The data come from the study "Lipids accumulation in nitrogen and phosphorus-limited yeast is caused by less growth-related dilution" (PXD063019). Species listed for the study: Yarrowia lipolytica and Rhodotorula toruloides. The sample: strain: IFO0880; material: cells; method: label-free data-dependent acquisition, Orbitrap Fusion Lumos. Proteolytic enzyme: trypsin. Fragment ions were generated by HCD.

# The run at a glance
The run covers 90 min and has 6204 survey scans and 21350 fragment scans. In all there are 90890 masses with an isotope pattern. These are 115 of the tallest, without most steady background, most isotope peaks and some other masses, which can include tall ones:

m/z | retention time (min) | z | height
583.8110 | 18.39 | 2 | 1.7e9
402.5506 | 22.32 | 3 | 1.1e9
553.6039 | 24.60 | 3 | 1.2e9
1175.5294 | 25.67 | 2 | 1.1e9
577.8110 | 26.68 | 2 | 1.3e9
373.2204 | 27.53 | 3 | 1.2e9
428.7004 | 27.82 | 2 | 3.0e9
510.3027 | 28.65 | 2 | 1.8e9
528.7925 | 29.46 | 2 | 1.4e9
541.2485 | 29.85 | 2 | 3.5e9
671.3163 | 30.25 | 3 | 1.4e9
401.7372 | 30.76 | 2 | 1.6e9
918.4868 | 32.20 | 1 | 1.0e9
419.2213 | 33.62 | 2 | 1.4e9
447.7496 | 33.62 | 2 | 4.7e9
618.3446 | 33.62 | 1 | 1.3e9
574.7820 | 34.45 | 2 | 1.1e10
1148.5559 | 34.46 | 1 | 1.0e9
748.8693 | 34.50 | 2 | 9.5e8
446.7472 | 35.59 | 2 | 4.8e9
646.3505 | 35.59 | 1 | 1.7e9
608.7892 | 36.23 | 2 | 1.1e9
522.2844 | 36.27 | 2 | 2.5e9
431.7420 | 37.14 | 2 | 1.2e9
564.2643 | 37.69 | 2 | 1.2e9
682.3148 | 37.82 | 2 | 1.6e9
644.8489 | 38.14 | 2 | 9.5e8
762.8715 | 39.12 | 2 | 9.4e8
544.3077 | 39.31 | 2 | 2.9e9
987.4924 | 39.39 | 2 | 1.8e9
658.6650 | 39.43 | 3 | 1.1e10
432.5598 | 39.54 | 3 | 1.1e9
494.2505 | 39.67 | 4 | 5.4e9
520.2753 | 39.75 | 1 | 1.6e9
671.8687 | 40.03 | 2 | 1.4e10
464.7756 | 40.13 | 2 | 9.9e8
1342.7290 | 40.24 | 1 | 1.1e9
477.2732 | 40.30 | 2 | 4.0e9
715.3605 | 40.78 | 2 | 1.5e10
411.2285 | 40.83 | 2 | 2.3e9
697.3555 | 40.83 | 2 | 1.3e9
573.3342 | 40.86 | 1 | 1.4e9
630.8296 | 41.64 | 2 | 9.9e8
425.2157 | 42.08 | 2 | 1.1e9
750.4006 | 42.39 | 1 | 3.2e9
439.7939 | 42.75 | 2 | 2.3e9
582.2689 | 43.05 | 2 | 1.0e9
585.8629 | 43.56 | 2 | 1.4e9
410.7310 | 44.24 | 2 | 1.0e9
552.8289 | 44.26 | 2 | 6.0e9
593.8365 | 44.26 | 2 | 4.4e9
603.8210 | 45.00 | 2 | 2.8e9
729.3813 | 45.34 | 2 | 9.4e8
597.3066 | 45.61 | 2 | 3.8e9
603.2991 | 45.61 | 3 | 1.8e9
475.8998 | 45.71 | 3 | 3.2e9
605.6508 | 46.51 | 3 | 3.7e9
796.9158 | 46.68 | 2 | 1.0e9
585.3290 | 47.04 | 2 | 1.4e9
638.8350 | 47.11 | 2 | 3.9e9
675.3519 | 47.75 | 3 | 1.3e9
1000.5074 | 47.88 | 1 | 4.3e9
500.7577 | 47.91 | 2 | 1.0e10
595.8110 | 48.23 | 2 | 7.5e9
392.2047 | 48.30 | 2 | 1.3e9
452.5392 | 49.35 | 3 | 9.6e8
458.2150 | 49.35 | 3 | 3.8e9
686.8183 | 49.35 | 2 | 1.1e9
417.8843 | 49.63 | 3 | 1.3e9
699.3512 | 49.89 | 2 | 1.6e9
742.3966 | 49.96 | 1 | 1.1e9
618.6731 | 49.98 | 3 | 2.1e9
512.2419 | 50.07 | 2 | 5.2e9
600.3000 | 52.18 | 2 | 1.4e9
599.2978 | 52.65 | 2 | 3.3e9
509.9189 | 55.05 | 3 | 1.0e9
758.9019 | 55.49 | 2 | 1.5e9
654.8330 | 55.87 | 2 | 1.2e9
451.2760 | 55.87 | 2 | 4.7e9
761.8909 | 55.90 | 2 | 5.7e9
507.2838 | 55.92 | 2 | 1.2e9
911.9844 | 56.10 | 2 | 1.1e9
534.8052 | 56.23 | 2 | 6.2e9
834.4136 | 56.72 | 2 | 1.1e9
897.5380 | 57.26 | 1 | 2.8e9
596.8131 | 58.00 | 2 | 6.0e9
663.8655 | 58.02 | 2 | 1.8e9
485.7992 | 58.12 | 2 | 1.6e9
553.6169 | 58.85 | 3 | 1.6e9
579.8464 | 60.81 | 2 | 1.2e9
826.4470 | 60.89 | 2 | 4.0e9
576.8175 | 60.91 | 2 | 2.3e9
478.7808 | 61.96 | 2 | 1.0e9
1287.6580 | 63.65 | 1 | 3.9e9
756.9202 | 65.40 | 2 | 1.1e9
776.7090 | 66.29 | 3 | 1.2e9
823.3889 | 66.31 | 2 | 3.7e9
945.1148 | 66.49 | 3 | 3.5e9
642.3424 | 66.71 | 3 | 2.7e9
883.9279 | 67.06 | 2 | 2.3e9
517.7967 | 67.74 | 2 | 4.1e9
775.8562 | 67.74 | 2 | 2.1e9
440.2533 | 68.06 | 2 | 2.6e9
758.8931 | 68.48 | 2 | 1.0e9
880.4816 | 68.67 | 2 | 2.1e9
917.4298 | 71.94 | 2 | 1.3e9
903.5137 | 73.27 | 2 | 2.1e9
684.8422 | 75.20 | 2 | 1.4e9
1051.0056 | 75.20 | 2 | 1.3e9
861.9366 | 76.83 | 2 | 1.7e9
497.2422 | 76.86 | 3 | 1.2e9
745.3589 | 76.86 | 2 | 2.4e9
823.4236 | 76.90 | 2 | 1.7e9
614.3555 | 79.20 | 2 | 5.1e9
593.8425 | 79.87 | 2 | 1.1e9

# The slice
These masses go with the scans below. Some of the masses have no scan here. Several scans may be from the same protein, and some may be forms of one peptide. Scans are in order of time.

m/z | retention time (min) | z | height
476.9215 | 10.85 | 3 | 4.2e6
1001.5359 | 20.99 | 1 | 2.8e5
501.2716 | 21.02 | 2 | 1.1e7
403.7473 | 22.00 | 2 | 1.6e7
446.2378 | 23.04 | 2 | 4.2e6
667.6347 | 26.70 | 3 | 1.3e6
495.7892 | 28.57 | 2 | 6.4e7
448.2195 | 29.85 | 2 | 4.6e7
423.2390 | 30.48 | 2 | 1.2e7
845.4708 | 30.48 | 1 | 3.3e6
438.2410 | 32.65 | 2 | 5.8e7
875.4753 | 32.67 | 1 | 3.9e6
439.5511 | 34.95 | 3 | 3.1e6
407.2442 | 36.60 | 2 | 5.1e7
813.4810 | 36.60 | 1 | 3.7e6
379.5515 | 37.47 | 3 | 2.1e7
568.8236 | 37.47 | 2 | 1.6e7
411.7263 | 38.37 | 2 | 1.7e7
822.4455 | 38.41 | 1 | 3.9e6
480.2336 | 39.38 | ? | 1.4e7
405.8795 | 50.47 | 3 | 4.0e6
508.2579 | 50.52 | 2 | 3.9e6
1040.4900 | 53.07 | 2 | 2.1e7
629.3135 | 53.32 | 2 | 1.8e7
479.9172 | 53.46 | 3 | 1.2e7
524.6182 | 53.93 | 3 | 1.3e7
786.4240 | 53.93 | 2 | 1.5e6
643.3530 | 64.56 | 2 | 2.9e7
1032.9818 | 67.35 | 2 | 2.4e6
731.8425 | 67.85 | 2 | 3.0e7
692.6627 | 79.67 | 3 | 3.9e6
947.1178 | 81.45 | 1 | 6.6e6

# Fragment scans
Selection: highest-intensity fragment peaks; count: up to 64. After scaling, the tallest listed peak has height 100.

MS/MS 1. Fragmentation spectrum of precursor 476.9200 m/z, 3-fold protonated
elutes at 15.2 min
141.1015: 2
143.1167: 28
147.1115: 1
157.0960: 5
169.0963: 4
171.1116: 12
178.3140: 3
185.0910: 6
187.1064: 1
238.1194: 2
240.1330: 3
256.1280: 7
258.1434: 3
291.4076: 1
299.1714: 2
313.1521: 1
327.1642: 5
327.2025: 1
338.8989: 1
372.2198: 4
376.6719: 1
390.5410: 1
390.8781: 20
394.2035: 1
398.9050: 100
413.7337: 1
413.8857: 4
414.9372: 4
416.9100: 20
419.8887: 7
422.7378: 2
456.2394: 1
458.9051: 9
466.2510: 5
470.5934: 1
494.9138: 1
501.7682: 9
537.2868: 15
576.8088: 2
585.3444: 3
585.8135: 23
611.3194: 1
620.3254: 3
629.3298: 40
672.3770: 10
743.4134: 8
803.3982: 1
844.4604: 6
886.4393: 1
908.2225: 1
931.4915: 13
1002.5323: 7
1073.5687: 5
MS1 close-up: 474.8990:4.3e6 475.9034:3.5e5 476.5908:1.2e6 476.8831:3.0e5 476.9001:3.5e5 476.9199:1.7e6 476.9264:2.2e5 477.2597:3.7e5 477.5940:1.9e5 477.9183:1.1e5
Marked peaks: 141.1015 int. PA-CO, 143.1167 a2+, 147.1115 y1+, 157.0960 int. SP-CO, 169.0963 int. PA, 171.1116 b2+, 185.0910 int. SP, 187.1064 int. VS, 238.1194 int. SPA-H2O, 240.1330 b3-H2O+, 256.1280 int. SPA, 258.1434 b3+, 327.1642 int. SPAA, 372.2198 y3+, 390.8781 y12+++, 413.7337 y8-H2O++, 419.8887 y13+++, 422.7378 y8++, 466.2510 y9++, 501.7682 y10++, 537.2868 y11++, 576.8088 y12-H2O++, 585.3444 y5+, 585.8135 y12++, 620.3254 y13-H2O++, 629.3298 y13++, 672.3770 y6+, 743.4134 y7+, 844.4604 y8+, 931.4915 y9+, 1002.5323 y10+, 1073.5687 y11+
Assignment: AVSPAASTASGRPQK at M+1
Probability: 90%

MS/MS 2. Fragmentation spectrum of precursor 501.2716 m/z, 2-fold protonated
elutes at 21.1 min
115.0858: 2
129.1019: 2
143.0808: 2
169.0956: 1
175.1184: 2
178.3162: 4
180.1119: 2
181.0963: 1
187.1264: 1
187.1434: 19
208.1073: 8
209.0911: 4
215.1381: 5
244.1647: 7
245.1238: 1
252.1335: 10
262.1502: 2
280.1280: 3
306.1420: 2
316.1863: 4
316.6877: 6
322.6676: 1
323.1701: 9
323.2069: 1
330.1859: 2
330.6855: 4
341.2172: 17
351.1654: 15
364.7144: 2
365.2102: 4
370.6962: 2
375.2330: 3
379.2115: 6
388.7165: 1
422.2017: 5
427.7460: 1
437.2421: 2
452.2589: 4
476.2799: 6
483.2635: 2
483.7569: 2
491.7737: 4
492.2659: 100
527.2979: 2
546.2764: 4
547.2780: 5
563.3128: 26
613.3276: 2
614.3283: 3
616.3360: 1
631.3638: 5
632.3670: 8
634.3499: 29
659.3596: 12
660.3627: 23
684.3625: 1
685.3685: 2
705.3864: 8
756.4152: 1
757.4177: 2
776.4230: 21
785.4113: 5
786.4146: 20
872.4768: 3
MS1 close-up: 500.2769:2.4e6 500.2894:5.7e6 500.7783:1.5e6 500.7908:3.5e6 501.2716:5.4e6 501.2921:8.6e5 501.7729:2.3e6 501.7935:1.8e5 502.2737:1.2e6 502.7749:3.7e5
Marked peaks: 115.0858 int. AA-CO, 143.0808 int. AA, 169.0956 int. PA, 175.1184 y1+, 187.1434 int. TL-CO, 208.1073 b2-H2O+, 209.0911 b2-NH3+, 215.1381 int. TL, 245.1238 y2-NH3+, 262.1502 y2+, 280.1280 b3-NH3+, 351.1654 b4-NH3+, 375.2330 y3+, 388.7165 y8++, 422.2017 b5-NH3+, 437.2421 y9++, 476.2799 y4+, 492.2659 precursor-H2O++, 563.3128 y5+, 616.3360 y6-H2O+, 634.3499 y6+, 705.3864 y7+, 776.4230 y8+
Assignment: QPAAASTLSR
Probability: 99%

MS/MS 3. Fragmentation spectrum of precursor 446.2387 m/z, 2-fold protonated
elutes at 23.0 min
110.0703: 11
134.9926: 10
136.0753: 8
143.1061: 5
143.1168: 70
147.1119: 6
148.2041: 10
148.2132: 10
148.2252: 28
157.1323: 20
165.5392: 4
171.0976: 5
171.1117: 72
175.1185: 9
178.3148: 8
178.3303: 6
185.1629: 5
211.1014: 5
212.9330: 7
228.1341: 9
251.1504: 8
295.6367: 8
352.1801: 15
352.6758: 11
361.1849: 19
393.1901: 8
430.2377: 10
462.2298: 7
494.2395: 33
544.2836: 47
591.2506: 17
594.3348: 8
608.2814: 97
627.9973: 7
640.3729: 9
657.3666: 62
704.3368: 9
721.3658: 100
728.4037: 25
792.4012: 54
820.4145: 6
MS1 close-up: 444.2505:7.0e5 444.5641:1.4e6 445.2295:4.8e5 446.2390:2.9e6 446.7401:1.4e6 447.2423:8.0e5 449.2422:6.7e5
Marked peaks: 143.1168 a2+, 171.1117 b2+, 175.1185 y1+, 228.1341 int. LN, 295.6367 y5-H2O++, 352.1801 y6-H2O++, 352.6758 y6-NH3++, 361.1849 y6++, 393.1901 y3+, 430.2377 y4-CH4SO+, 494.2395 y4+, 544.2836 y5-CH4SO+, 591.2506 y5-NH3+, 608.2814 y5+, 657.3666 y6-CH4SO+, 704.3368 y6-NH3+, 721.3658 y6+, 728.4037 y7-CH4SO+, 792.4012 y7+
Assignment: VALNTM(ox)AR
Probability: 99%

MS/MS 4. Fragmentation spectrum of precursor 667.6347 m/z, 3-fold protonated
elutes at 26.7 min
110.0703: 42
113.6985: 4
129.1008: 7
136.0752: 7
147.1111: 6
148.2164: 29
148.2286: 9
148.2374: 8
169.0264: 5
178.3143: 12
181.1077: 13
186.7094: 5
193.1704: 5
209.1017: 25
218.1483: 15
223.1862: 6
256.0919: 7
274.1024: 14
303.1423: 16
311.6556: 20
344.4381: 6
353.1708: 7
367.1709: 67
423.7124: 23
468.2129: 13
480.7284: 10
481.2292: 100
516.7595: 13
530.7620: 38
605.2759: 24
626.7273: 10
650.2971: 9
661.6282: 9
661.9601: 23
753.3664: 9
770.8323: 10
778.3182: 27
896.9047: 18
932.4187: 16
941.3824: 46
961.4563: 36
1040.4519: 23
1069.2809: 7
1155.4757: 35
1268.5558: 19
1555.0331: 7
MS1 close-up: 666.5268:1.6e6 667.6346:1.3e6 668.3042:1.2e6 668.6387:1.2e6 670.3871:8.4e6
Marked peaks: 110.0703 immonium H, 129.1008 y1-H2O+, 136.0752 immonium Y, 147.1111 y1+, 181.1077 a2+, 209.1017 b2+, 218.1483 y2+, 303.1423 b6++, 367.1709 b7++, 423.7124 b8++, 468.2129 b5+, 481.2292 b9++, 530.7620 b10++, 605.2759 b6+, 661.6282 precursor-H2O+++, 661.9601 precursor-NH3+++, 770.8323 b14++, 778.3182 y7+, 896.9047 y16++, 932.4187 y17++, 941.3824 y8+, 961.4563 b9+, 1040.4519 y9+, 1155.4757 y10+, 1268.5558 y11+
Assignment: HASTAHQLDVYSDDQDAK
Probability: 99%

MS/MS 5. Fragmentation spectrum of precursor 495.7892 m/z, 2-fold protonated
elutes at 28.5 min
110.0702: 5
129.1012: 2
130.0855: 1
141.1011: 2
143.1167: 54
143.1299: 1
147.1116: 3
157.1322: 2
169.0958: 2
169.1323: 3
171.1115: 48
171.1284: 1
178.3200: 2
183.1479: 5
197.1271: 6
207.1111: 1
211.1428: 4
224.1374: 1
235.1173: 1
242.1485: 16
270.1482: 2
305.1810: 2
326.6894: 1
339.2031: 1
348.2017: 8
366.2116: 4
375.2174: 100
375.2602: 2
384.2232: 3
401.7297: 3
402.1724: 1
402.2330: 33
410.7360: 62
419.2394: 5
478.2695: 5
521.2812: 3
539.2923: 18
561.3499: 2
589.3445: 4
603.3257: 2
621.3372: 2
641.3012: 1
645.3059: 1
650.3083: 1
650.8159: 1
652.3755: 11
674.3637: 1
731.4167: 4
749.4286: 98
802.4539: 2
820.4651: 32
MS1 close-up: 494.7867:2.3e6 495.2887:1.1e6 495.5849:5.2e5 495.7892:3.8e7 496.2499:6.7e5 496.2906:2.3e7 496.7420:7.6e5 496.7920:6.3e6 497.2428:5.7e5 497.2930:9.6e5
Marked peaks: 110.0702 immonium H, 129.1012 y1-H2O+, 130.0855 y1-NH3+, 141.1011 int. AP-CO, 143.1167 a2+, 147.1116 y1+, 169.0958 int. AP, 171.1115 b2+, 183.1479 int. PL-CO, 211.1428 int. PL, 224.1374 b3-H2O+, 235.1173 int. HP, 242.1485 b3+, 270.1482 y5++, 305.1810 y3+, 326.6894 y6++, 339.2031 b4+, 348.2017 int. PLH, 366.2116 y7-H2O++, 375.2174 y7++, 384.2232 y4-H2O+, 401.7297 y8-H2O++, 402.2330 y4+, 410.7360 y8++, 419.2394 int. APLH, 521.2812 y5-H2O+, 539.2923 y5+, 561.3499 a6+, 589.3445 b6+, 603.3257 int. PLHPGT, 652.3755 y6+, 731.4167 y7-H2O+, 749.4286 y7+, 802.4539 y8-H2O+, 820.4651 y8+
Assignment: GLAPLHPGTK
Probability: 99%

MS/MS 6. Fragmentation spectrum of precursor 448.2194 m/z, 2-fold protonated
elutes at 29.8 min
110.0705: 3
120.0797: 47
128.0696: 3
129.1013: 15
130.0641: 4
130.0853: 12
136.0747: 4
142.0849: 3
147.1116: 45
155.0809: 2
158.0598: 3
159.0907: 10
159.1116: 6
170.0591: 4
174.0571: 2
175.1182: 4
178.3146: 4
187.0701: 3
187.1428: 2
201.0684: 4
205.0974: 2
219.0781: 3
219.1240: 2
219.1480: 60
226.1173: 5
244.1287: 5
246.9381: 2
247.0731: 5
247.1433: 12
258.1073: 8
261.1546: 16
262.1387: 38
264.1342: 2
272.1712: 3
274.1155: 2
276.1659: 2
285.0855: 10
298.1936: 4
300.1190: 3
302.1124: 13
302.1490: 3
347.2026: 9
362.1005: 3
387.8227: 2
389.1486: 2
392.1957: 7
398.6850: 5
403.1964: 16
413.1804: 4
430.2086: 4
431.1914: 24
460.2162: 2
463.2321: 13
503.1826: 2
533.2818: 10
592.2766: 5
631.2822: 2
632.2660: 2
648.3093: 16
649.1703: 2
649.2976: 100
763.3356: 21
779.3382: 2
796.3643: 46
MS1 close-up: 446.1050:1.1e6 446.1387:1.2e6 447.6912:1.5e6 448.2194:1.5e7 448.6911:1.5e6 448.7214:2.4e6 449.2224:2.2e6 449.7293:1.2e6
Marked peaks: 120.0797 immonium F, 129.1013 y1-H2O+, 130.0853 y1-NH3+, 147.1116 y1+, 187.0701 int. GE, 205.0974 int. FG, 219.1480 a2+, 244.1287 y2-NH3+, 247.1433 b2+, 258.1073 int. GEA, 261.1546 y2+, 389.1486 int. GEAM, 392.1957 y3+, 398.6850 y7++, 463.2321 y4+, 592.2766 y5+, 631.2822 y6-H2O+, 632.2660 y6-NH3+, 649.2976 y6+, 779.3382 y7-NH3+, 796.3643 y7+
Assignment: VFGEAMNK
Probability: 99%
Apparently also in the isolation window: MDDWATR [z=2] - 175.1182 y1+, 247.0731 b2+, 276.1659 y2+, 347.2026 y3+, 362.1005 b3+, 533.2818 y4+, 648.3093 y5+, 763.3356 y6+

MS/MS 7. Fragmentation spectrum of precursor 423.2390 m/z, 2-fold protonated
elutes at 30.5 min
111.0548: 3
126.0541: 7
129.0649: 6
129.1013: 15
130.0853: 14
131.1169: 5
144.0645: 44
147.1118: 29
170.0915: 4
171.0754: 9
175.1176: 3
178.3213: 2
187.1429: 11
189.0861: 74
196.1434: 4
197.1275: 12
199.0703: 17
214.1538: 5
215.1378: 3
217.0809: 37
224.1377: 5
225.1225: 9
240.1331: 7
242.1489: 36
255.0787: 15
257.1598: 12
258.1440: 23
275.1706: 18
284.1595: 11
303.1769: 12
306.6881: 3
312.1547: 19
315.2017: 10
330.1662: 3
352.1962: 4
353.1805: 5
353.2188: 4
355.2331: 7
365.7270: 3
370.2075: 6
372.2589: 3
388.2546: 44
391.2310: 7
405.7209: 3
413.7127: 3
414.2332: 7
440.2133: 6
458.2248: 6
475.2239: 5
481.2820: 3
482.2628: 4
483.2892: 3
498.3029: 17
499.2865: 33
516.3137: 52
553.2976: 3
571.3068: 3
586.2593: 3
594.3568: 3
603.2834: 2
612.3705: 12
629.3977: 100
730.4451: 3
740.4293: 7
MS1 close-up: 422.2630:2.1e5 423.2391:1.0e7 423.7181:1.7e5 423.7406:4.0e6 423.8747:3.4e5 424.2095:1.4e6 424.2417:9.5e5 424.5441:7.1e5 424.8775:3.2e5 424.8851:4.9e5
Marked peaks: 129.1013 y1-H2O+, 130.0853 y1-NH3+, 147.1118 y1+, 187.1429 int. TL-CO, 189.0861 a2+, 197.1275 int. TL-H2O, 199.0703 b2-H2O+, 214.1538 int. LQ-CO, 215.1378 int. TL, 217.0809 b2+, 242.1489 int. LQ, 257.1598 y2-H2O+, 258.1440 y2-NH3+, 275.1706 y2+, 306.6881 y5-NH3++, 312.1547 b3-H2O+, 315.2017 y5++, 330.1662 b3+, 355.2331 int. LQL, 365.7270 y6++, 370.2075 int. QLQ, 388.2546 y3+, 414.2332 precursor-H2O++, 440.2133 b4-H2O+, 458.2248 b4+, 483.2892 int. LQLQ, 498.3029 y4-H2O+, 499.2865 y4-NH3+, 516.3137 y4+, 553.2976 b5-H2O+, 571.3068 b5+, 612.3705 y5-NH3+, 629.3977 y5+, 730.4451 y6+
Assignment: DTLQLQK
Probability: 99%

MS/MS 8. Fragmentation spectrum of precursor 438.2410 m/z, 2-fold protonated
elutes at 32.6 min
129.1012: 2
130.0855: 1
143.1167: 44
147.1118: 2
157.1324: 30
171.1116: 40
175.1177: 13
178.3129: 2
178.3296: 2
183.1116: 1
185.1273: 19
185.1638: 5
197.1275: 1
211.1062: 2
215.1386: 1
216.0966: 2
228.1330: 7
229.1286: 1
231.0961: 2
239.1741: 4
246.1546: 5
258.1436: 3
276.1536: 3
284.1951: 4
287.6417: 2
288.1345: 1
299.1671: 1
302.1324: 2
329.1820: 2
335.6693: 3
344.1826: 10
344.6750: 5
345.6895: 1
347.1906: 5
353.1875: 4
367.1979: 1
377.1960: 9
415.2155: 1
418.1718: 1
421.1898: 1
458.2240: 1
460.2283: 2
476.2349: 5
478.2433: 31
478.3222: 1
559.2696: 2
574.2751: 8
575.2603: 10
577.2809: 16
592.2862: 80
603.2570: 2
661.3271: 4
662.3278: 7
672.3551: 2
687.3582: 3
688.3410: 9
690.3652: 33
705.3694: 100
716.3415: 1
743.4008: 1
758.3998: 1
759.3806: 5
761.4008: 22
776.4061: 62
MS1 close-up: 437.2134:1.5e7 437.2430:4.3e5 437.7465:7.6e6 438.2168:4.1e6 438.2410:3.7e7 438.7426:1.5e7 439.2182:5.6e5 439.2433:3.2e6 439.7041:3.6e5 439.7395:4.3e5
Relative to scan 3, this peptide measures about 16.00 Da lighter. Recurring here: that scan's b2+ and y1+. Moved by the same mass, divided by the ion's charge: scan 3's y3+ to 377.1960, y4+ to 478.2433, y5+ to 592.2862, y6+ to 705.3694, y6++ to 353.1875.
Marked peaks: 143.1167 a2+, 157.1324 int. AL-CO, 171.1116 b2+, 175.1177 y1+, 185.1273 int. AL, 216.0966 int. NT, 228.1330 int. LN, 229.1286 y2-NH3+, 246.1546 y2+, 284.1951 b3+, 287.6417 y5-H2O++, 288.1345 y5-NH3++, 329.1820 int. LNT, 344.1826 y6-H2O++, 344.6750 y6-NH3++, 353.1875 y6++, 377.1960 y3+, 418.1718 int. NTMA, 460.2283 y4-H2O+, 478.2433 y4+, 574.2751 y5-H2O+, 575.2603 y5-NH3+, 592.2862 y5+, 687.3582 y6-H2O+, 688.3410 y6-NH3+, 705.3694 y6+, 758.3998 y7-H2O+, 759.3806 y7-NH3+, 776.4061 y7+
Assignment: VALNTMAR
Probability: 99%

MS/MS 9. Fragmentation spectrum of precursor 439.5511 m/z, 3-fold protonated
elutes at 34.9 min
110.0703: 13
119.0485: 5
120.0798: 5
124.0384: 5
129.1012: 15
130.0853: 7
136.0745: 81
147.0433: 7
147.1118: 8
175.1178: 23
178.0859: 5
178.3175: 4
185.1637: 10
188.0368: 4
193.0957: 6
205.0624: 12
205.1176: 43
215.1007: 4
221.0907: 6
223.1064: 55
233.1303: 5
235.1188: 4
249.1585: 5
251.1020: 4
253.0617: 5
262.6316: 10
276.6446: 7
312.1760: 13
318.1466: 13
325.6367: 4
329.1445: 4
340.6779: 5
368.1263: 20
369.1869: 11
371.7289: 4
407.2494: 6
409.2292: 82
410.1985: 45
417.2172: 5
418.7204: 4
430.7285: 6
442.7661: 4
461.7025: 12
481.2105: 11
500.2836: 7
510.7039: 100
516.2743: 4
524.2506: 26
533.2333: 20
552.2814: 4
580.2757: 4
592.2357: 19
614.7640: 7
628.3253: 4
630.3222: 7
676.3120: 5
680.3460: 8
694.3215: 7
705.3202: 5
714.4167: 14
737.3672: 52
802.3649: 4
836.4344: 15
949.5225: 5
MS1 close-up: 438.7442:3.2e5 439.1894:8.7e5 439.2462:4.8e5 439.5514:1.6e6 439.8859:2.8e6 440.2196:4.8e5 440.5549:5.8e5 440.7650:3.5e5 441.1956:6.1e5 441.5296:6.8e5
Marked peaks: 110.0703 immonium H, 136.0745 immonium Y, 175.1178 y1+, 193.0957 a2+, 205.0624 int. GM(ox), 205.1176 y3++, 215.1007 int. VD, 221.0907 b2+, 235.1188 int. PH, 262.6316 y4++, 312.1760 y2+, 318.1466 int. GM(ox)L, 329.1445 int. GGVD, 340.6779 y6++, 368.1263 b3+, 369.1869 y7++, 409.2292 y3+, 417.2172 int. GM(ox)LV, 418.7204 y8++, 481.2105 b4+, 524.2506 y4+, 552.2814 a5+, 580.2757 b5+, 630.3222 b7-CH4SO+, 676.3120 b7-H2O+, 680.3460 y6+, 694.3215 b7+, 737.3672 y7+, 836.4344 y8+, 949.5225 y9+
Assignment: YGM(ox)LVGGVDPHR
Probability: 99%

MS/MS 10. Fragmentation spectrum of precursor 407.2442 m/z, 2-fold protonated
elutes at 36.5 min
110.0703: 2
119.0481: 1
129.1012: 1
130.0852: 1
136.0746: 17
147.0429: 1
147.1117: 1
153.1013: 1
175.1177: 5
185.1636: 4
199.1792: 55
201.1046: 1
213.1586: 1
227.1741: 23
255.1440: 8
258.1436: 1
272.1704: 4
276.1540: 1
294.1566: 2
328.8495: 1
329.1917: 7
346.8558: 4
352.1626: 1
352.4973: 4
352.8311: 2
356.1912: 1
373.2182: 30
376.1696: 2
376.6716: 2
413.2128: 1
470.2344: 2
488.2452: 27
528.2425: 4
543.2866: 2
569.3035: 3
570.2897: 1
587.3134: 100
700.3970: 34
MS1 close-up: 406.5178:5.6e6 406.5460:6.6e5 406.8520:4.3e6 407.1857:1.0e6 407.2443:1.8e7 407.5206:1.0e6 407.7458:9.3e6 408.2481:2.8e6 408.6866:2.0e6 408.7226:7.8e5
Marked peaks: 175.1177 y1+, 185.1636 int. LV-CO, 199.1792 a2+, 213.1586 int. LV, 227.1741 b2+, 255.1440 y2-NH3+, 272.1704 y2+, 294.1566 y5++, 356.1912 y3-NH3+, 373.2182 y3+, 470.2344 y4-H2O+, 488.2452 y4+, 569.3035 y5-H2O+, 570.2897 y5-NH3+, 587.3134 y5+, 700.3970 y6+
Assignment: ILVDTPR
Probability: 99%

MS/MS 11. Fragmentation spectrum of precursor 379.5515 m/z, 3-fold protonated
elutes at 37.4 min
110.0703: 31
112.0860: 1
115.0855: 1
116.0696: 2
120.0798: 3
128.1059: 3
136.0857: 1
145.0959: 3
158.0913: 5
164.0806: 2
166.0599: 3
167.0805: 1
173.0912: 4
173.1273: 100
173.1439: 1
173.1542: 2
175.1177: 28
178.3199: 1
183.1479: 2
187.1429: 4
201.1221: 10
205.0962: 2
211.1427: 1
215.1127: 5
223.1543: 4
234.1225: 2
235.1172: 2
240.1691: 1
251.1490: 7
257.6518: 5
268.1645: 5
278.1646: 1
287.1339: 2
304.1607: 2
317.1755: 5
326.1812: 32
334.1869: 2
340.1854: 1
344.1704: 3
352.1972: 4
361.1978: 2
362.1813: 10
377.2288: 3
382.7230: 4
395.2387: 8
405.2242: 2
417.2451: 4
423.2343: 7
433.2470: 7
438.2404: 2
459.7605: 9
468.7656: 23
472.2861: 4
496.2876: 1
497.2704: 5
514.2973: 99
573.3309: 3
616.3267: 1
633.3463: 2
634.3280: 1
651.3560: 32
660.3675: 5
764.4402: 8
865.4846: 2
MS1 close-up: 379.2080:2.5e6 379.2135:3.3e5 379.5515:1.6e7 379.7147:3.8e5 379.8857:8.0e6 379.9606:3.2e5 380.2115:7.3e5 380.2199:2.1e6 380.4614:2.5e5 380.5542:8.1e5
Marked peaks: 110.0703 immonium H, 112.0860 immonium R-NH3, 145.0959 int. AT-CO, 158.0913 y1-NH3+, 173.0912 int. AT, 173.1273 a2+, 175.1177 y1+, 183.1479 int. PI-CO, 201.1221 b2+, 211.1427 int. PI, 223.1543 int. IH-CO, 235.1172 int. HP, 251.1490 int. IH, 257.6518 y4++, 287.1339 y2-NH3+, 304.1607 y2+, 317.1755 y5-H2O++, 326.1812 y5++, 334.1869 int. TIH-H2O, 340.1854 int. PIE, 352.1972 int. TIH, 382.7230 y6++, 417.2451 y3+, 423.2343 int. ATIH, 433.2470 y7++, 459.7605 y8-H2O++, 468.7656 y8++, 496.2876 y4-H2O+, 497.2704 y4-NH3+, 514.2973 y4+, 633.3463 y5-H2O+, 634.3280 y5-NH3+, 651.3560 y5+, 764.4402 y6+, 865.4846 y7+
Assignment: SLATIHPIER
Probability: 99%

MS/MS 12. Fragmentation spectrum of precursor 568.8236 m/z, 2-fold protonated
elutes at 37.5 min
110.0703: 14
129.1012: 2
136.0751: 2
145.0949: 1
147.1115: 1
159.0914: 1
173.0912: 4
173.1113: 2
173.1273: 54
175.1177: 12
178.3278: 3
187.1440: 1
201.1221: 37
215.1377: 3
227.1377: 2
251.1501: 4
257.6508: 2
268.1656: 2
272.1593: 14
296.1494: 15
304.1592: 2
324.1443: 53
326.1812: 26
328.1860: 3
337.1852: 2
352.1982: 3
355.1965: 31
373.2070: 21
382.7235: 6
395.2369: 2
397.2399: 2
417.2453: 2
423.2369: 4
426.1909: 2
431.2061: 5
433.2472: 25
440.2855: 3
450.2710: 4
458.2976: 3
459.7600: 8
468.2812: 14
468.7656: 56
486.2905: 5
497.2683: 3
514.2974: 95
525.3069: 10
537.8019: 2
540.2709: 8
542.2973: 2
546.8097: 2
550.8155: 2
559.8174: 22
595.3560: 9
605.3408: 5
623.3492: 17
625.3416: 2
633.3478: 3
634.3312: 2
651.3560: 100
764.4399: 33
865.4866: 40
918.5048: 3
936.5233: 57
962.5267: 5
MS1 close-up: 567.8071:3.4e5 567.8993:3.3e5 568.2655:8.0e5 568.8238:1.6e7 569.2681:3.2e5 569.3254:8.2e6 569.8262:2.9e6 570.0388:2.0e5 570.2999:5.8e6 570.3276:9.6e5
Same neutral mass as scan 11, in a different charge state and at about the same time. Shared peaks include scan 11's y4+, y5+, y5++, y6+, y6++, y7+, y7++ and y8++.
Marked peaks: 110.0703 immonium H, 145.0949 int. AT-CO, 173.0912 int. AT, 173.1273 a2+, 175.1177 y1+, 187.1440 int. TI-CO, 201.1221 b2+, 215.1377 int. TI, 251.1501 int. IH, 272.1593 b3+, 304.1592 y2+, 326.1812 y5++, 352.1982 int. TIH, 355.1965 b4-H2O+, 373.2070 b4+, 382.7235 y6++, 417.2453 y3+, 423.2369 int. ATIH, 433.2472 y7++, 458.2976 a5+, 459.7600 y8-H2O++, 468.2812 b5-H2O+, 468.7656 y8++, 486.2905 b5+, 497.2683 y4-NH3+, 514.2974 y4+, 525.3069 y9++, 559.8174 precursor-H2O++, 595.3560 a6+, 605.3408 b6-H2O+, 623.3492 b6+, 633.3478 y5-H2O+, 634.3312 y5-NH3+, 651.3560 y5+, 764.4399 y6+, 865.4866 y7+, 918.5048 y8-H2O+, 936.5233 y8+, 962.5267 b9+
Assignment: SLATIHPIER
Probability: 99%

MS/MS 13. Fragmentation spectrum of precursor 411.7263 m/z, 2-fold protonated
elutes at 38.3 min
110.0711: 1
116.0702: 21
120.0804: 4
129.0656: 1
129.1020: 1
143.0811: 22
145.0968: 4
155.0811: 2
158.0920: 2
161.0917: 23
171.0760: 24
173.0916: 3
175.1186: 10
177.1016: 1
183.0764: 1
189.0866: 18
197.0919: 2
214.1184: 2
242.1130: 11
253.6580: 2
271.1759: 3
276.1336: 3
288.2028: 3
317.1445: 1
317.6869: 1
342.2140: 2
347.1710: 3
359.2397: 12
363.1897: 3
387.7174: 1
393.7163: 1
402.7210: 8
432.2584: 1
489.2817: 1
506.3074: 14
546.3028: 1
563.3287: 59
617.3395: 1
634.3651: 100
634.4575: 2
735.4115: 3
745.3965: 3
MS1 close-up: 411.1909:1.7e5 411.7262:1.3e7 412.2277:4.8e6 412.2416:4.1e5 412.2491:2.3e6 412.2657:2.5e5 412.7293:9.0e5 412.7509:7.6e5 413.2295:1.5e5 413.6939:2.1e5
Marked peaks: 120.0804 immonium F, 129.0656 int. AG, 145.0968 int. TA-CO, 155.0811 int. TA-H2O, 158.0920 y1-NH3+, 161.0917 a2+, 171.0760 b2-H2O+, 173.0916 int. TA, 175.1186 y1+, 189.0866 b2+, 242.1130 b3-H2O+, 253.6580 y4++, 271.1759 y2-NH3+, 276.1336 int. AGF, 288.2028 y2+, 317.1445 b4+, 317.6869 y6++, 342.2140 y3-NH3+, 347.1710 int. AGFA, 359.2397 y3+, 402.7210 precursor-H2O++, 489.2817 y4-NH3+, 506.3074 y4+, 546.3028 y5-NH3+, 563.3287 y5+, 617.3395 y6-NH3+, 634.3651 y6+, 735.4115 y7+
Assignment: STAGFALR
Probability: 99%

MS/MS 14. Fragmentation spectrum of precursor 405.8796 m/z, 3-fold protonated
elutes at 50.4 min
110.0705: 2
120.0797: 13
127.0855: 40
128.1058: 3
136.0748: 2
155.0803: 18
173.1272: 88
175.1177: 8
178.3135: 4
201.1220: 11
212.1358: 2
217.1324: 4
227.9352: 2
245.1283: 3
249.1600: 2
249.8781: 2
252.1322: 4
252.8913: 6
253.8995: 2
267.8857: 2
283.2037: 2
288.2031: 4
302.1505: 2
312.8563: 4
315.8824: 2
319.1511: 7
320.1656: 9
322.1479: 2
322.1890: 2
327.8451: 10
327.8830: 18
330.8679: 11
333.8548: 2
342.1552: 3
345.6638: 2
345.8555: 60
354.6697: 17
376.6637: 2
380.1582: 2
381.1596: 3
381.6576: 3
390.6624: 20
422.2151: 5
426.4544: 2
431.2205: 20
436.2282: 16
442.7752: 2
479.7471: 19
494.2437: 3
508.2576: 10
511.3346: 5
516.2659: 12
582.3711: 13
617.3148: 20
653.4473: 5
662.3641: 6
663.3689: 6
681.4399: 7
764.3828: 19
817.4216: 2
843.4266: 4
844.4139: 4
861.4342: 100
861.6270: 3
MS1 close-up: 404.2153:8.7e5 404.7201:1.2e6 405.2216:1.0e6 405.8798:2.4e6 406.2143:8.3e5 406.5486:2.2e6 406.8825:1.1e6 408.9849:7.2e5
Marked peaks: 110.0705 immonium H, 120.0797 immonium F, 127.0855 int. GP-CO, 155.0803 int. GP, 173.1272 a2+, 175.1177 y1+, 201.1220 b2+, 217.1324 int. PF-CO, 245.1283 int. PF, 252.1322 int. GPP, 320.1656 y8+++, 322.1890 y2+, 342.1552 int. GHF, 422.2151 y7-H2O++, 431.2205 y7++, 479.7471 y8++, 508.2576 y9++, 516.2659 y4+, 617.3148 y5+, 764.3828 y6+, 843.4266 y7-H2O+, 844.4139 y7-NH3+, 861.4342 y7+
Assignment: SLGPPFTGHFR
Probability: 99%

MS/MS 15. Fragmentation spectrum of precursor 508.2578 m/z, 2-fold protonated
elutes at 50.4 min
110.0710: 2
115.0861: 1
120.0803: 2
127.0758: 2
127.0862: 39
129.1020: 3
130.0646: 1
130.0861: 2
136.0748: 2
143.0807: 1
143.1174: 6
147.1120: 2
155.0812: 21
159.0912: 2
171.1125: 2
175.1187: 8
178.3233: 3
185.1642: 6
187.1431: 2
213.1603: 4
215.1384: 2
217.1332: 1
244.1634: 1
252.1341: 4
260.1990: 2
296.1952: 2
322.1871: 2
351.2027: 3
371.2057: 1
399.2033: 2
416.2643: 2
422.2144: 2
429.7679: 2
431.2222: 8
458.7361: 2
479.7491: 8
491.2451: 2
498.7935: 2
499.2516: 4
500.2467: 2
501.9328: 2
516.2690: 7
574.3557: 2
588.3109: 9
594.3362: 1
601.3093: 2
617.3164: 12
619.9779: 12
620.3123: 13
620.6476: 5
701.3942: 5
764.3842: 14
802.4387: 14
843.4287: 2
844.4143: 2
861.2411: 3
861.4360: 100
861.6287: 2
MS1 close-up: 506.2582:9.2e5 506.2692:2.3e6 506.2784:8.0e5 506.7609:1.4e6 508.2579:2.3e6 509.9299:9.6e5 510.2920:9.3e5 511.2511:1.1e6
Relative to scan 14, this peptide measures about 200.12 Da lighter. Shared peaks include that scan's y1+, y2+, y4+, y5+, y6+, y7+, y7++ and y8++.
Marked peaks: 110.0710 immonium H, 120.0803 immonium F, 127.0862 a2+, 155.0812 b2+, 175.1187 y1+, 252.1341 b3+, 322.1871 y2+, 371.2057 a4+, 399.2033 b4+, 422.2144 y7-H2O++, 431.2222 y7++, 479.7491 y8++, 499.2516 precursor-H2O++, 500.2467 b5+, 516.2690 y4+, 617.3164 y5+, 764.3842 y6+, 843.4287 y7-H2O+, 844.4143 y7-NH3+, 861.4360 y7+
Assignment: GPPFTGHFR
Probability: 99%

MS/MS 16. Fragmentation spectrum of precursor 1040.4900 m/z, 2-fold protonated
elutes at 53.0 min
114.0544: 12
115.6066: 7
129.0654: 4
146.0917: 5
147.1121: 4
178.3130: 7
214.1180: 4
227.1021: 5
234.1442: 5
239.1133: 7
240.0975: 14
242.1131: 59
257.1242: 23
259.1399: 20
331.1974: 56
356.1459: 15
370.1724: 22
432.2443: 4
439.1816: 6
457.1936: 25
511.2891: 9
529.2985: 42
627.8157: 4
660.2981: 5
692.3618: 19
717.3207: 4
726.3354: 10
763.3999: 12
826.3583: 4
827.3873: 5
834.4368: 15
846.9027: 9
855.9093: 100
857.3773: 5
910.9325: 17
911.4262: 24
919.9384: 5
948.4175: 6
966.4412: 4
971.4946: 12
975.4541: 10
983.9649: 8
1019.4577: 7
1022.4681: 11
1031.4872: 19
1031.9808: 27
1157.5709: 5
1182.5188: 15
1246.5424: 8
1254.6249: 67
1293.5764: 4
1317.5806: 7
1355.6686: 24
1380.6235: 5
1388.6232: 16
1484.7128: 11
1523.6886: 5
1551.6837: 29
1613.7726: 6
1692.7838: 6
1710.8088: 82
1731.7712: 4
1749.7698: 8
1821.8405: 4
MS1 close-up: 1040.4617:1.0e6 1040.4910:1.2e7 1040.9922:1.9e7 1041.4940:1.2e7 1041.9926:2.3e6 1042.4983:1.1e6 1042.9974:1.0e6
Marked peaks: 114.0544 b1+, 147.1121 y1+, 214.1180 a2+, 227.1021 int. PE, 234.1442 y2+, 242.1131 b2+, 257.1242 int. QQ, 331.1974 y3+, 356.1459 int. PEE, 370.1724 b3+, 432.2443 y4+, 457.1936 int. PEET, 511.2891 y5-H2O+, 529.2985 y5+, 627.8157 y11++, 692.3618 y6+, 726.3354 int. PWHAAY, 763.3999 y7+, 826.3583 b7+, 834.4368 y8+, 846.9027 y15-H2O++, 855.9093 y15++, 910.9325 y16-H2O++, 911.4262 y16-NH3++, 919.9384 y16++, 971.4946 y9+, 975.4541 y17-NH3++, 983.9649 y17++, 1031.4872 precursor-H2O++, 1031.9808 precursor-NH3++, 1157.5709 y10+, 1246.5424 b10+, 1254.6249 y11+, 1317.5806 b11+, 1355.6686 y12+, 1388.6232 b12+, 1484.7128 y13+, 1523.6886 a13+, 1551.6837 b13+, 1613.7726 y14+, 1692.7838 y15-H2O+, 1710.8088 y15+, 1731.7712 b15-H2O+, 1749.7698 b15+, 1821.8405 y16-NH3+
Assignment: (ac)-AQQPEETPWHAAYPTPSK
Probability: 99%

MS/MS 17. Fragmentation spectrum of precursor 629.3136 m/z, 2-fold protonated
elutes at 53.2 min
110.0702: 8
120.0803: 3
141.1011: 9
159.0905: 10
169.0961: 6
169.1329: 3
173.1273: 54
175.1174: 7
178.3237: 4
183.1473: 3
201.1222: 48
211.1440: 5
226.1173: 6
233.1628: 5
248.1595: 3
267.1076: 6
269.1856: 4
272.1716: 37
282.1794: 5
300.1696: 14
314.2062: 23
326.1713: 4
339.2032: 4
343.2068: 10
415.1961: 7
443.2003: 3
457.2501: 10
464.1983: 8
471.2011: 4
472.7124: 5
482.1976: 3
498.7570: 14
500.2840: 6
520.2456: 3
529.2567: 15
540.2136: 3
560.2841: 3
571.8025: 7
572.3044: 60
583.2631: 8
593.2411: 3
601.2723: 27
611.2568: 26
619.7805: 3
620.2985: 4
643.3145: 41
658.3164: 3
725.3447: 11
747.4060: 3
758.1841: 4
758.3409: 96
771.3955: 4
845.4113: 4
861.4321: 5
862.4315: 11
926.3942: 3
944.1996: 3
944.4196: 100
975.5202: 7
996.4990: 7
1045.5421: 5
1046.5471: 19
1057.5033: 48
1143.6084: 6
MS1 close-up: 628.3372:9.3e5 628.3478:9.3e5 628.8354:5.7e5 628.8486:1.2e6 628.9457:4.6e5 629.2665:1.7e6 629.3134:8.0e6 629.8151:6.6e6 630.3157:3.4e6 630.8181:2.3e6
Marked peaks: 141.1011 int. PA-CO, 159.0905 immonium W, 169.0961 int. PA, 173.1273 a2+, 175.1174 y1+, 201.1222 b2+, 300.1696 int. LW, 314.2062 b3+, 343.2068 y3+, 415.1961 int. LWD, 457.2501 y4+, 464.1983 y8-NH3++, 472.7124 y8++, 500.2840 b4+, 520.2456 y9-H2O++, 529.2567 y9++, 643.3145 y6+, 758.3409 y7+, 944.4196 y8+, 1057.5033 y9+
Assignment: SILWDGENPAR
Probability: 99%

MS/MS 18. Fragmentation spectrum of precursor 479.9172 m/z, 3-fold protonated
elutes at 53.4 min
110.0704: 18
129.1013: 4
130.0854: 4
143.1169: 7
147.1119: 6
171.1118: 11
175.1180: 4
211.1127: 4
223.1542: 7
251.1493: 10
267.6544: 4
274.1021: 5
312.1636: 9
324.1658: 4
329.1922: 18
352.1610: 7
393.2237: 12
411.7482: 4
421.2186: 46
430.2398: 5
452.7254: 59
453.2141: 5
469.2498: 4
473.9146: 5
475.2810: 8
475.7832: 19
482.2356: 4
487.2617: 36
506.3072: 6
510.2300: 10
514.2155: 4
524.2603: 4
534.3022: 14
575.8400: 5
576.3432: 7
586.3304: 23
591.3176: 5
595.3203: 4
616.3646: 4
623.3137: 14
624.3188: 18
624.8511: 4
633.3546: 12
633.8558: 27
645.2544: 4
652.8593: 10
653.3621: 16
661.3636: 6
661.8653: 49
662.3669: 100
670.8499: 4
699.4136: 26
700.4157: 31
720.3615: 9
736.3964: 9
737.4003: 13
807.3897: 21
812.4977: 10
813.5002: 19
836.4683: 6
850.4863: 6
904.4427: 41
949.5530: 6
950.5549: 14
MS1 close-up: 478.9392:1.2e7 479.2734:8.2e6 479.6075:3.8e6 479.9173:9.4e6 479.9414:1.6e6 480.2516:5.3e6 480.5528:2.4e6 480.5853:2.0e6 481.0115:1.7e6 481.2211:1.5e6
Marked peaks: 110.0704 immonium H, 129.1013 y1-H2O+, 130.0854 y1-NH3+, 147.1119 y1+, 211.1127 b4++, 267.6544 b5++, 324.1658 int. SVH, 393.2237 a4+, 421.2186 b4+, 452.7254 y8++, 473.9146 precursor-H2O+++, 506.3072 a5+, 514.2155 int. PSEAE, 524.2603 b10++, 534.3022 b5+, 591.3176 y5+, 645.2544 int. PSEAEM, 670.8499 y12++, 720.3615 y6+, 807.3897 y7+, 904.4427 y8+
Assignment: PSVHIPSEAEMLK
Probability: 99%

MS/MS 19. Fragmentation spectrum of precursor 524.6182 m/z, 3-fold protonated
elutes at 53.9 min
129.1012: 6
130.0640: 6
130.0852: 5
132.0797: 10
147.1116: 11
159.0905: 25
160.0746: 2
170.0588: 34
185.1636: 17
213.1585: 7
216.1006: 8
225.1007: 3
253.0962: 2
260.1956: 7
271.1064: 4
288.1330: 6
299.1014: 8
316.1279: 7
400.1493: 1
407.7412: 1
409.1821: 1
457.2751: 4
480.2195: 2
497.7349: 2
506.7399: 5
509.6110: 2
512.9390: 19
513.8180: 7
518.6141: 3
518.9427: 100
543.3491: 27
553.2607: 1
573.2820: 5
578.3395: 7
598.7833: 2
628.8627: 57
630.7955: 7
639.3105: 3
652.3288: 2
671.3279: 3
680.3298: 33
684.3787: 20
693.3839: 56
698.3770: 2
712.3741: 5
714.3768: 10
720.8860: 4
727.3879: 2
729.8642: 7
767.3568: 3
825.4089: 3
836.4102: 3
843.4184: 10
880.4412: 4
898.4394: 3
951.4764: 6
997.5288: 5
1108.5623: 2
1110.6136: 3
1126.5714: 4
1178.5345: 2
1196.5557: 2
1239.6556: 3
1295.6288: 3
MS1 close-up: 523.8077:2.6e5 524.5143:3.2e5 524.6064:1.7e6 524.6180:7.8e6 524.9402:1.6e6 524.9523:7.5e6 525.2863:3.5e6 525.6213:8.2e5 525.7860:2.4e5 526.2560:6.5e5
Marked peaks: 129.1012 y1-H2O+, 130.0852 y1-NH3+, 147.1116 y1+, 159.0905 immonium W, 260.1956 y2+, 288.1330 a2+, 316.1279 b2+, 407.7412 y7++, 457.2751 y8++, 506.7399 b8-NH3++, 513.8180 y9++, 518.6141 precursor-H2O+++, 518.9427 precursor-NH3+++, 543.3491 y5+, 578.3395 y10++, 598.7833 b10-NH3++, 628.8627 y11++, 684.3787 y12-H2O++, 693.3839 y12++, 1196.5557 b10-NH3+, 1295.6288 b11-NH3+
Assignment: WETEIVRDPSVIK
Probability: 99%
Apparently also in the isolation window: LVVDGHAIDVYNEK [z=3] - 213.1585 b2+, 553.2607 y4+, 652.3288 y5+, 767.3568 y6+, 880.4412 y7+, 951.4764 y8+

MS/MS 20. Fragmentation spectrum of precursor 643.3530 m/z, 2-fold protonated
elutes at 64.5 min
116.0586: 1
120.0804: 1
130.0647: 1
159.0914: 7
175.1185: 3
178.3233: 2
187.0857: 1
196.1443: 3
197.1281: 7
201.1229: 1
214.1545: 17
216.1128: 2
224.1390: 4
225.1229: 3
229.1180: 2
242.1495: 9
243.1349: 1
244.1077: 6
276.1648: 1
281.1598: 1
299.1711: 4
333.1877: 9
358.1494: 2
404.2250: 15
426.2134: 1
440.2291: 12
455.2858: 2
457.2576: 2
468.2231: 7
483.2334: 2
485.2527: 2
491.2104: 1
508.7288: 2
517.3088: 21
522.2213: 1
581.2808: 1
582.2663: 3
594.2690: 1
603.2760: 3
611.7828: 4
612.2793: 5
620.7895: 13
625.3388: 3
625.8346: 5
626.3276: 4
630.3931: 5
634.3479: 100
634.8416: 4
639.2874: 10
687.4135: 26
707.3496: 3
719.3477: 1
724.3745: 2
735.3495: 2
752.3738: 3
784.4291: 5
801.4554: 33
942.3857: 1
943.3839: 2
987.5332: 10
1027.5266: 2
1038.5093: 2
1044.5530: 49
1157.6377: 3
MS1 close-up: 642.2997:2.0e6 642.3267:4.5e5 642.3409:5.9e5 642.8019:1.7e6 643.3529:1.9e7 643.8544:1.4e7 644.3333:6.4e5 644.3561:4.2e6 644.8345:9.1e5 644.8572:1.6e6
Marked peaks: 159.0914 immonium W, 175.1185 y1+, 214.1545 a2+, 216.1128 int. GW-CO, 224.1390 b2-H2O+, 225.1229 b2-NH3+, 242.1495 b2+, 244.1077 int. GW, 276.1648 y2+, 281.1598 b3-H2O+, 299.1711 b3+, 333.1877 y3+, 358.1494 int. GWN, 404.2250 y4+, 457.2576 a4+, 468.2231 b4-NH3+, 485.2527 b4+, 517.3088 y5+, 581.2808 b5-H2O+, 582.2663 b5-NH3+, 630.3931 y6+, 634.3479 precursor-H2O++, 634.8416 precursor-NH3++, 639.2874 b6-NH3+, 687.4135 y7+, 752.3738 b7-NH3+, 784.4291 y8-NH3+, 801.4554 y8+, 987.5332 y9+, 1027.5266 y10-NH3+, 1044.5530 y10+, 1157.6377 y11+
Assignment: QLGWNGIIAGTR
Probability: 99%

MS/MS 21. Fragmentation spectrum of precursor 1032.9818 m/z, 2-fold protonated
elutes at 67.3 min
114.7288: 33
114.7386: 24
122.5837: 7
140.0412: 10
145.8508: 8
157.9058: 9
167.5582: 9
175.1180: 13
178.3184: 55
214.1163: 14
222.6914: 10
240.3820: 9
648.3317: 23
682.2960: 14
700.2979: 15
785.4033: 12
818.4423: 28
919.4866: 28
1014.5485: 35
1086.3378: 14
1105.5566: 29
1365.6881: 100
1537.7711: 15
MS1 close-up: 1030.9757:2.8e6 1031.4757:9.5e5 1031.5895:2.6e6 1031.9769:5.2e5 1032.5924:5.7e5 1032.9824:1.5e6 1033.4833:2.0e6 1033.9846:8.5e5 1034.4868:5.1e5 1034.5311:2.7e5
Marked peaks: 175.1180 y1+, 214.1163 b3+, 648.3317 y6+, 700.2979 b8+, 818.4423 y8+, 919.4866 y9+, 1105.5566 y10+, 1365.6881 y12+
Assignment: AAAADQGDPYWTGISSDLAR
Probability: 90%

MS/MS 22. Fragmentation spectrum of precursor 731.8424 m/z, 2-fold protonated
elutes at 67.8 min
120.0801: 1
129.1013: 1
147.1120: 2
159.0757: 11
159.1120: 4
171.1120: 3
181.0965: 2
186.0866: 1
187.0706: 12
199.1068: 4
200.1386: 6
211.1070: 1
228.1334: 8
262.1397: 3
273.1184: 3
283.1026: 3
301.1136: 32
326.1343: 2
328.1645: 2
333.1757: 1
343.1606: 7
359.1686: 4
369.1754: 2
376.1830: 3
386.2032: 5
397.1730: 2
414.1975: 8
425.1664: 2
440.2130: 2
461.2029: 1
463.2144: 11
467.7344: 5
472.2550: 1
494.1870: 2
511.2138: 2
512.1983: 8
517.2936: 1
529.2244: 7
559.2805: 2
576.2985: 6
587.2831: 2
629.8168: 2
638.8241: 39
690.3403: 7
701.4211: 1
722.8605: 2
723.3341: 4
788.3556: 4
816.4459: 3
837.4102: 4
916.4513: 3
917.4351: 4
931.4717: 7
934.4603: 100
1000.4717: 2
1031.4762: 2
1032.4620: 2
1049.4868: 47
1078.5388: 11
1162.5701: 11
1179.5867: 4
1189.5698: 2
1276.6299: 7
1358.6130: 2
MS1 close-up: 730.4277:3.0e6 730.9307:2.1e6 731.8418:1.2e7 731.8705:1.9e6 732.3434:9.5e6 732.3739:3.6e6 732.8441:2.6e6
Marked peaks: 120.0801 immonium F, 129.1013 y1-H2O+, 147.1120 y1+, 159.0757 a2+, 186.0866 int. AN, 187.0706 b2+, 200.1386 int. NL-CO, 228.1334 int. NL, 262.1397 y2+, 273.1184 a3+, 283.1026 b3-H2O+, 301.1136 b3+, 343.1606 int. NLD, 359.1686 int. PFN, 376.1830 y3+, 386.2032 a4+, 397.1730 b4-NH3+, 414.1975 b4+, 440.2130 int. NLDP, 463.2144 y4+, 467.7344 y8++, 472.2550 int. PFNL, 511.2138 b5-H2O+, 512.1983 b5-NH3+, 529.2244 b5+, 576.2985 y5+, 690.3403 y6+, 723.3341 precursor-NH3++, 837.4102 y7+, 916.4513 y8-H2O+, 917.4351 y8-NH3+, 934.4603 y8+, 1000.4717 b9+, 1031.4762 y9-H2O+, 1032.4620 y9-NH3+, 1049.4868 y9+, 1162.5701 y10+
Assignment: DANLDPFNLSNDK
Probability: 99%

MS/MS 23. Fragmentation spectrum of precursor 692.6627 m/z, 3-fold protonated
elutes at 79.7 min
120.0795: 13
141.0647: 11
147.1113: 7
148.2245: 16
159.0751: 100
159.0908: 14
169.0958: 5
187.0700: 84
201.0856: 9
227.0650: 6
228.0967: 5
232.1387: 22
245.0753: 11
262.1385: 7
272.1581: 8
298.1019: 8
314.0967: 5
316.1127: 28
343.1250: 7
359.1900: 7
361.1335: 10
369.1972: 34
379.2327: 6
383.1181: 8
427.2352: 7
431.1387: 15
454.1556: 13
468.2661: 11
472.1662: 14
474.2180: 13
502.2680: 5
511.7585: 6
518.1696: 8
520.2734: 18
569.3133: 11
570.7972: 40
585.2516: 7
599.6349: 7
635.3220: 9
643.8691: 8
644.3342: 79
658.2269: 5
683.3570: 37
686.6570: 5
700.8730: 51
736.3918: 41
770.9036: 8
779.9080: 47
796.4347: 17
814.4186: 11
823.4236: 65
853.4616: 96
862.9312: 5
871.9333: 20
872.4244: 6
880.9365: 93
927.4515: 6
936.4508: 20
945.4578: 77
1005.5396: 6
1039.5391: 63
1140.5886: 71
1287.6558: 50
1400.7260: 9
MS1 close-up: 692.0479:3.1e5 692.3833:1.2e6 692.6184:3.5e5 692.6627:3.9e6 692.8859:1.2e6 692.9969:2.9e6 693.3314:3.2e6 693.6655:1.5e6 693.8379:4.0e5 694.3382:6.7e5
Marked peaks: 120.0795 immonium F, 159.0751 a2+, 159.0908 immonium W, 187.0700 b2+, 201.0856 int. AE, 227.0650 int. ED-H2O, 232.1387 y2+, 245.0753 int. ED, 272.1581 int. SAL, 298.1019 b3-H2O+, 316.1127 b3+, 359.1900 int. SSAL, 361.1335 int. DSSA, 369.1972 y3+, 427.2352 y8++, 431.1387 b4+, 468.2661 y4+, 511.7585 y9-NH3++, 518.1696 b5+, 520.2734 y9++, 569.3133 y5+, 570.7972 y10++, 635.3220 y11-H2O++, 644.3342 y11++, 658.2269 b7-H2O+, 683.3570 y6+, 686.6570 precursor-H2O+++, 700.8730 y12++, 736.3918 y13++, 770.9036 y14-H2O++, 779.9080 y14++, 796.4347 y7+, 814.4186 y15-H2O++, 823.4236 y15++, 853.4616 y8+, 871.9333 y16-H2O++, 872.4244 y16-NH3++, 880.9365 y16++, 936.4508 y17-H2O++, 945.4578 y17++, 1039.5391 y9+, 1140.5886 y10+, 1287.6558 y11+
Assignment: DAEDSSALFTWGLNTVHGR
Probability: 99%

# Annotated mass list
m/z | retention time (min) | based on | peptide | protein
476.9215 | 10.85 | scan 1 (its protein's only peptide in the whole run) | AVSPAASTASGRPQK at M+1 | RHTO0S13e01574g1_1 (A0A061BA10) (rests on one peptide)
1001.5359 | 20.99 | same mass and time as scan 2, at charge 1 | QPAAASTLSR | Ribosome biogenesis protein Noc4 (A0A0K3CDE7)
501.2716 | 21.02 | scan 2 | QPAAASTLSR | Ribosome biogenesis protein Noc4 (A0A0K3CDE7)
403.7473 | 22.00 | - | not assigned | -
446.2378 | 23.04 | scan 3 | VALNTM(ox)AR | Nicotinate-nucleotide pyrophosphorylase [carboxylating] (A0A061ATL8)
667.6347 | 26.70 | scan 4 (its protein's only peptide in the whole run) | HASTAHQLDVYSDDQDAK | NAD(P)-binding protein (A0A2T0A9T5) (rests on one peptide)
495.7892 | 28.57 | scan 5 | GLAPLHPGTK | Chromatin structure-remodeling complex subunit RSC8 (A0A511KJF5)
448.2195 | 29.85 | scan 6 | VFGEAMNK | Ribosome biogenesis protein Noc4 (A0A0K3CDE7)
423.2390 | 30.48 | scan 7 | DTLQLQK | BY PROTMAP: gi|342320765|gb|EGU12704.1| putative Uvb-resistance protein uvr8 [Rhodotorula glutinis ATCC 204091] (A0A0K3CBS2)
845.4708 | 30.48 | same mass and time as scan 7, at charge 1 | DTLQLQK | BY PROTMAP: gi|342320765|gb|EGU12704.1| putative Uvb-resistance protein uvr8 [Rhodotorula glutinis ATCC 204091] (A0A0K3CBS2)
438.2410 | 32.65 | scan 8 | VALNTMAR | Nicotinate-nucleotide pyrophosphorylase [carboxylating] (A0A061ATL8)
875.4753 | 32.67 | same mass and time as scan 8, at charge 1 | VALNTMAR | Nicotinate-nucleotide pyrophosphorylase [carboxylating] (A0A061ATL8)
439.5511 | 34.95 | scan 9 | YGM(ox)LVGGVDPHR | Nicotinate-nucleotide pyrophosphorylase [carboxylating] (A0A061ATL8)
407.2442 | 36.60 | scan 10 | ILVDTPR | Chromatin structure-remodeling complex subunit RSC8 (A0A511KJF5)
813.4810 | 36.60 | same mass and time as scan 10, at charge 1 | ILVDTPR | Chromatin structure-remodeling complex subunit RSC8 (A0A511KJF5)
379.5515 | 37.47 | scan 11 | SLATIHPIER | Chromatin structure-remodeling complex subunit RSC8 (A0A511KJF5)
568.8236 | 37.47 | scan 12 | SLATIHPIER | Chromatin structure-remodeling complex subunit RSC8 (A0A511KJF5)
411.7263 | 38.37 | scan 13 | STAGFALR | Nicotinate-nucleotide pyrophosphorylase [carboxylating] (A0A061ATL8)
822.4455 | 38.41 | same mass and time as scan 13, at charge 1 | STAGFALR | Nicotinate-nucleotide pyrophosphorylase [carboxylating] (A0A061ATL8)
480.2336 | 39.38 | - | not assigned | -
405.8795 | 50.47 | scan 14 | SLGPPFTGHFR | Chromatin structure-remodeling complex subunit RSC8 (A0A511KJF5)
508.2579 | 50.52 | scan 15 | GPPFTGHFR | Chromatin structure-remodeling complex subunit RSC8 (A0A511KJF5)
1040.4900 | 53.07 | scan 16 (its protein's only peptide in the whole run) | (ac)-AQQPEETPWHAAYPTPSK | Rhodanese-like domain-containing protein (A0A2S9ZVR6) (rests on one peptide)
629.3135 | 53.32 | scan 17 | SILWDGENPAR | Atypical/TAF1 protein kinase (A0A0K3C6A7)
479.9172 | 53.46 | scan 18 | PSVHIPSEAEMLK | Atypical/TAF1 protein kinase (A0A0K3C6A7)
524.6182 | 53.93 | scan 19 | WETEIVRDPSVIK | Atypical/TAF1 protein kinase (A0A0K3C6A7)
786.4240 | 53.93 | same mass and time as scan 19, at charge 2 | WETEIVRDPSVIK | Atypical/TAF1 protein kinase (A0A0K3C6A7)
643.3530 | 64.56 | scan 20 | QLGWNGIIAGTR | Nicotinate-nucleotide pyrophosphorylase [carboxylating] (A0A061ATL8)
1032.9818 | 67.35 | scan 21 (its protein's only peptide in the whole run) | AAAADQGDPYWTGISSDLAR | Serine/threonine-protein kinase Tel1 (A0A0K3CG86) (rests on one peptide)
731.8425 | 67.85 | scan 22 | DANLDPFNLSNDK | Atypical/TAF1 protein kinase (A0A0K3C6A7)
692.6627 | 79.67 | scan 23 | DAEDSSALFTWGLNTVHGR | BY PROTMAP: gi|342320765|gb|EGU12704.1| putative Uvb-resistance protein uvr8 [Rhodotorula glutinis ATCC 204091] (A0A0K3CBS2)
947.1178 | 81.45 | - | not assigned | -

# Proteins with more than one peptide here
- Scans 2 and 6: 2 peptides of Ribosome biogenesis protein Noc4 (FGENESH: predicted gene_2.231, A0A0K3CDE7). These scans cover residues 20-29 and 564-571 of its 647 residues.
- Scans 3, 8, 9, 13 and 20: 4 peptides of Nicotinate-nucleotide pyrophosphorylase [carboxylating] (RHTO0S_05e09032g, A0A061ATL8). These scans cover residues 116-123, 140-151, 163-174 and 203-210 of its 314 residues.
- Scans 5, 10, 11, 12, 14 and 15: 5 peptides of Chromatin structure-remodeling complex subunit RSC8 (Rt10032_c11g4528, A0A511KJF5). These scans cover residues 112-121 and 200-227 of its 644 residues.
- Scans 7 and 23: 2 peptides of BY PROTMAP: gi|342320765|gb|EGU12704.1| putative Uvb-resistance protein uvr8 [Rhodotorula glutinis ATCC 204091] (FGENESH: predicted gene_1.452, A0A0K3CBS2). These scans cover residues 364-370 and 397-415 of its 492 residues.
- Scans 17, 18, 19 and 22: 4 peptides of Atypical/TAF1 protein kinase (FGENESH: predicted gene_1.38, A0A0K3C6A7). These scans cover residues 337-347, 395-407, 704-716 and 945-957 of its 1147 residues.